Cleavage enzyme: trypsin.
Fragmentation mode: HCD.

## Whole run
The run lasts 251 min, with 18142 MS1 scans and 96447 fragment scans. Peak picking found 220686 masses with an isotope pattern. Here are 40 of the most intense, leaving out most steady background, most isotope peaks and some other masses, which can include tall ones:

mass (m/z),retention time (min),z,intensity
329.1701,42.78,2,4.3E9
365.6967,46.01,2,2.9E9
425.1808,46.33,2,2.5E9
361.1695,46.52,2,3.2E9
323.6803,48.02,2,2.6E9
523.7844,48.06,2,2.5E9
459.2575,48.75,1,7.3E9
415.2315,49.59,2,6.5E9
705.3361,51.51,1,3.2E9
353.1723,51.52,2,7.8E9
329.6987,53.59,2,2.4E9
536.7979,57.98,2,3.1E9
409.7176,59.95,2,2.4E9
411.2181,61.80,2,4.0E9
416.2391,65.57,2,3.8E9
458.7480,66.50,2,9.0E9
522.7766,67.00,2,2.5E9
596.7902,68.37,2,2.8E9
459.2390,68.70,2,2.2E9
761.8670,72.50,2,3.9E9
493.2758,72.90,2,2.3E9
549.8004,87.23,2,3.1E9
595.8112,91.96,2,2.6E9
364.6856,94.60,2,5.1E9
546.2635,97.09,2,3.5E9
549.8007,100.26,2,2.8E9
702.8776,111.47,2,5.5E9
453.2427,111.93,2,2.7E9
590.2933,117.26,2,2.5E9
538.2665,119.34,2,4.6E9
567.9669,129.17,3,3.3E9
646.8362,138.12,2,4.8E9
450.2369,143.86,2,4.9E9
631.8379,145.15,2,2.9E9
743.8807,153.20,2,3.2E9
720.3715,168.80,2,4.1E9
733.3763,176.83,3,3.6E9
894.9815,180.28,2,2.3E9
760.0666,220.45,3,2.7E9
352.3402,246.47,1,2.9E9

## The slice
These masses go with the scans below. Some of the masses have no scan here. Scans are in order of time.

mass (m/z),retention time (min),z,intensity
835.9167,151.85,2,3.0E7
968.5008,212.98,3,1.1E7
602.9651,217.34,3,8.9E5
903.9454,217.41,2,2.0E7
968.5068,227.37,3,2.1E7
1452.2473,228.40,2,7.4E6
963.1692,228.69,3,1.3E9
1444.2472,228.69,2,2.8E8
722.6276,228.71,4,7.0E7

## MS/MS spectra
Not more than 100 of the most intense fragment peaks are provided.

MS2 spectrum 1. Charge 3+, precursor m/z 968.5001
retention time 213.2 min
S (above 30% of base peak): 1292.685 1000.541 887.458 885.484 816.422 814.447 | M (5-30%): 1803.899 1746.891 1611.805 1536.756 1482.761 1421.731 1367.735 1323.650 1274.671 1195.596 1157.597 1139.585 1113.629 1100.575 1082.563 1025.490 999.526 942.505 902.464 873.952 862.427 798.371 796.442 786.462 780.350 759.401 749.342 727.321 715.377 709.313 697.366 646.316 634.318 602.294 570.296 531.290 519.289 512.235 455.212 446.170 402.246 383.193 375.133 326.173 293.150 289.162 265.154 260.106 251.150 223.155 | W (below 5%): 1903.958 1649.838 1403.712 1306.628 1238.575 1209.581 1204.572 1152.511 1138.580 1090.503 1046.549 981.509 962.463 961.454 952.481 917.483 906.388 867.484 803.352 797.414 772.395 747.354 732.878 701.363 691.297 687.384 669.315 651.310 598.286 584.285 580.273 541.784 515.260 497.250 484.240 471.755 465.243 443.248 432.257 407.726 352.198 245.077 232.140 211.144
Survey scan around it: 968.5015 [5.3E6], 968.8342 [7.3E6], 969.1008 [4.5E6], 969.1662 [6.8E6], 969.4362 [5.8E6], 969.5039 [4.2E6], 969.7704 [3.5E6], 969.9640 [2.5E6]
Top hit: no reliable match

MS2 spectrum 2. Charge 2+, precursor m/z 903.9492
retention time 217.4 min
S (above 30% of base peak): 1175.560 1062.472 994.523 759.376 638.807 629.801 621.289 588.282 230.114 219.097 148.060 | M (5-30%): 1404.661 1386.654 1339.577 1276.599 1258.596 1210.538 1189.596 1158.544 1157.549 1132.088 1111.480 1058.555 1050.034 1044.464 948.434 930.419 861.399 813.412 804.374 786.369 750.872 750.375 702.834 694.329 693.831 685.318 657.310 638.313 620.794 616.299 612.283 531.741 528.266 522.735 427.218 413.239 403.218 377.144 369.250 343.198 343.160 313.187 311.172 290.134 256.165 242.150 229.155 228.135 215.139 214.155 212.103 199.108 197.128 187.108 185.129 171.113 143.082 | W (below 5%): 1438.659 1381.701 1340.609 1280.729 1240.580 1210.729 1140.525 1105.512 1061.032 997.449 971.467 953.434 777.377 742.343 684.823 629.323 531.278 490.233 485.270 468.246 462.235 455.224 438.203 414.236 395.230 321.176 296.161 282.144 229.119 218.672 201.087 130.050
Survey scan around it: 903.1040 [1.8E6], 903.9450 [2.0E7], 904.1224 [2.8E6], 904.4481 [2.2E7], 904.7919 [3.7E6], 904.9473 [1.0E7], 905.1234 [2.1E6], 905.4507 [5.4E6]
Top hit: TPTLDEFGSNLTQLAAE 0.95
Explained peaks:
y1-H2O 130.050
y1 148.060
a2 171.113
b2 199.108
y2-H2O 201.087
y2 219.097
int(LAA) 256.165
b3-H2O 282.144
y3 290.134
int(QLA) 313.187
int(LTQ) 343.198
b4-H2O 395.230
y4 403.218
b4 413.239
int(TQLA) 414.236
int(PTLD) 427.218
b5 528.266
y5 531.278
b6 657.310
b7-H2O 786.369
b7 804.374
b8 861.399
b9-H2O 930.419
b9 948.434
b10-H2O 1044.464
b10 1062.472
b11-H2O 1157.549
b11-H2O isotope 1158.544
b11 1175.560
b12-H2O 1258.596
b12 1276.599
b13-H2O 1386.654
b13 1404.661

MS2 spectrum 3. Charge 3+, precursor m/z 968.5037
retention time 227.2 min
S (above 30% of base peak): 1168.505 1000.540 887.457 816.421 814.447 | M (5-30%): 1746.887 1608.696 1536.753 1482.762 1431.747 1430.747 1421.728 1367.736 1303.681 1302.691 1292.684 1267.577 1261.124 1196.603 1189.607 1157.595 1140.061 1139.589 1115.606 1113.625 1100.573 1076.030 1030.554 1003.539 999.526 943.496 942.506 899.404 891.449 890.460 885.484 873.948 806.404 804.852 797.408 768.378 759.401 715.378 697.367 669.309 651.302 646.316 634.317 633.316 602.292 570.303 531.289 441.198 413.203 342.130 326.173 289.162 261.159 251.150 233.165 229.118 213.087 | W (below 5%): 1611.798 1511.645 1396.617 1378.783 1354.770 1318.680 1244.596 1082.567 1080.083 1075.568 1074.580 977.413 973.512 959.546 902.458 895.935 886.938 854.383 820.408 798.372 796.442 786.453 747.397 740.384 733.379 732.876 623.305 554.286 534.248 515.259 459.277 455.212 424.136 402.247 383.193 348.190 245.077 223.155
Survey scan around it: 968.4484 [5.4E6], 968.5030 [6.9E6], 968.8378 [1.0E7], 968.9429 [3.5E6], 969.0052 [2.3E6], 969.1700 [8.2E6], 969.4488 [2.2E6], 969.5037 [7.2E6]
Top hit: not identified

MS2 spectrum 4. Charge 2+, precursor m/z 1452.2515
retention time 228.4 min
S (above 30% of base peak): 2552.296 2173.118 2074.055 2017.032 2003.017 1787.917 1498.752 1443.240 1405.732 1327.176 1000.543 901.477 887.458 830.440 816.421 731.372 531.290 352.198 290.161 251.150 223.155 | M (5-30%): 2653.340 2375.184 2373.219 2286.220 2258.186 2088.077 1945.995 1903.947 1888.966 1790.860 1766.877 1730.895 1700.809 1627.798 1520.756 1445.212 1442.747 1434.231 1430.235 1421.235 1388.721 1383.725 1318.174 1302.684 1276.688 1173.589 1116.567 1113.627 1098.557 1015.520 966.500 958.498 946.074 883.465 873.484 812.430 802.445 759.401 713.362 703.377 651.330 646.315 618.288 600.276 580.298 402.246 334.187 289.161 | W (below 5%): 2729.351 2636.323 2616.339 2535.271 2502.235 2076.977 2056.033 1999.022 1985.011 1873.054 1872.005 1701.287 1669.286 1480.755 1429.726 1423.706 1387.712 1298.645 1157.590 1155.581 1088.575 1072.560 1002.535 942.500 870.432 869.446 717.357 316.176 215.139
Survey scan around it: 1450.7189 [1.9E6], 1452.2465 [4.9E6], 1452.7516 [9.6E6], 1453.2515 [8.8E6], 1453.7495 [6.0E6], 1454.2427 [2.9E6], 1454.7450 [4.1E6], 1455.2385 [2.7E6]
Top hit: no peptide assigned

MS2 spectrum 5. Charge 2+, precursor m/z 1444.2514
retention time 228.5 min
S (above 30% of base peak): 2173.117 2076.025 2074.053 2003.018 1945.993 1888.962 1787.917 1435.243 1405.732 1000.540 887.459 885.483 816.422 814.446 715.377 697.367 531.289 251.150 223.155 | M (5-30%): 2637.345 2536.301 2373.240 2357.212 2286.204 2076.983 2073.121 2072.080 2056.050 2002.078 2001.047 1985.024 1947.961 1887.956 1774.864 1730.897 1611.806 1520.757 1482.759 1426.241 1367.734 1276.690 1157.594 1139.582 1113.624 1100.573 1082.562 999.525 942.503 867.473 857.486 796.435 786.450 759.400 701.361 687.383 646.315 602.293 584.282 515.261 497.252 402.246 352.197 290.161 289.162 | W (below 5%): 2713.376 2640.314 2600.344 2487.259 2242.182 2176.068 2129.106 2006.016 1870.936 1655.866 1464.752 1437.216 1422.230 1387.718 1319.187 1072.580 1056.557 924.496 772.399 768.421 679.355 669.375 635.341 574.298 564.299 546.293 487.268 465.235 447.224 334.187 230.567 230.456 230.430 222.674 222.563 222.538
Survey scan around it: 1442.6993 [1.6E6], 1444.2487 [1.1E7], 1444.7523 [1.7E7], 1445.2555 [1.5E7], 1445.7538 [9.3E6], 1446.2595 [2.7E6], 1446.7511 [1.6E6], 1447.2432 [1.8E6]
Top hit: HITYSLVAGGTGPLDEYLIAGLDEINR 0.99
Explained peaks:
a2 223.155
b2 251.150
y2 289.162
b3-H2O 334.187
b3 352.197
y3 402.246
int(ITYS) 465.235
a4 487.268
b4-H2O 497.252
b4 515.261
y4 531.289
a5 574.298
b5-H2O 584.282
b5 602.293
y5 646.315
a6 687.383
b6-H2O 697.367
b6 715.377
y6 759.400
a7 786.450
b7-H2O 796.435
b7 814.446
y7 816.422
a8 857.486
b8-H2O 867.473
b8 885.483
y8 887.459
b9-H2O 924.496
b9 942.503
b10 999.525
y9 1000.540
a11 1072.580
b11-H2O 1082.562
b11 1100.573
y10 1113.624
b12-H2O 1139.582
b12 1157.594
y11 1276.690
b14 1367.734
y12-H2O 1387.718
y12 1405.732
precursor-H2O²⁺ 1435.243
b15-H2O 1464.752
b15 1482.759
y13 1520.757
b16 1611.806
y15 1730.897
b17 1774.864
y16 1787.917
b18 1887.956
y17 1888.962
y18 1945.993
b19 2001.047
y19 2003.018
y20-H2O 2056.050
b20 2072.080
y20 2074.053
b21 2129.106
y21 2173.117
b22 2242.182
y22 2286.204
b23 2357.212
y23 2373.240
y24 2536.301
y25 2637.345
b26 2713.376

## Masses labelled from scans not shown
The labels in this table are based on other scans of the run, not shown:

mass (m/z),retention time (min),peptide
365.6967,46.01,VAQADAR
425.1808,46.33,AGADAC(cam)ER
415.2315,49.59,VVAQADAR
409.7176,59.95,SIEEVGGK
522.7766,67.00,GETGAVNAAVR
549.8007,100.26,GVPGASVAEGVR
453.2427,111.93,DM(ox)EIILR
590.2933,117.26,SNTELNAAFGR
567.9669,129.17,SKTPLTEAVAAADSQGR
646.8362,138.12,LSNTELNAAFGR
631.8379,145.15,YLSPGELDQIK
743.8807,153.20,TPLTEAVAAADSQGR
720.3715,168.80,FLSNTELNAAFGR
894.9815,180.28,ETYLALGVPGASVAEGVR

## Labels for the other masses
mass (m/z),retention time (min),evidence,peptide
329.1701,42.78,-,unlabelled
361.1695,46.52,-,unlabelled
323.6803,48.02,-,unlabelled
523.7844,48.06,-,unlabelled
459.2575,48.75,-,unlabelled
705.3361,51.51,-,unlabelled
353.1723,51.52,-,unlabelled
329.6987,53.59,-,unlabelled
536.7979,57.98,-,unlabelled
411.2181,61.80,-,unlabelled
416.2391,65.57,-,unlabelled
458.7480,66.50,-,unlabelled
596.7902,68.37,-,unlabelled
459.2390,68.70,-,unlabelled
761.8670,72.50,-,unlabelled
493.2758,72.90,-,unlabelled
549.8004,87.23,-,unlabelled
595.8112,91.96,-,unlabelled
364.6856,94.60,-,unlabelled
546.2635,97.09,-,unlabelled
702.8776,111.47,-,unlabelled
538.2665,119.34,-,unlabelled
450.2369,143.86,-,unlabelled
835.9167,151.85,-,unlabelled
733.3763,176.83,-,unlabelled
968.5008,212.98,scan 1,unlabelled
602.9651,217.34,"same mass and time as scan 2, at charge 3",TPTLDEFGSNLTQLAAE
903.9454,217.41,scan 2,TPTLDEFGSNLTQLAAE
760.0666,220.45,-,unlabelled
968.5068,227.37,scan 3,unlabelled
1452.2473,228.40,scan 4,unlabelled
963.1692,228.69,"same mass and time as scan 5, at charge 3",HITYSLVAGGTGPLDEYLIAGLDEINR
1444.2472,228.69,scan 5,HITYSLVAGGTGPLDEYLIAGLDEINR
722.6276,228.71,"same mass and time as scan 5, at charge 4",HITYSLVAGGTGPLDEYLIAGLDEINR
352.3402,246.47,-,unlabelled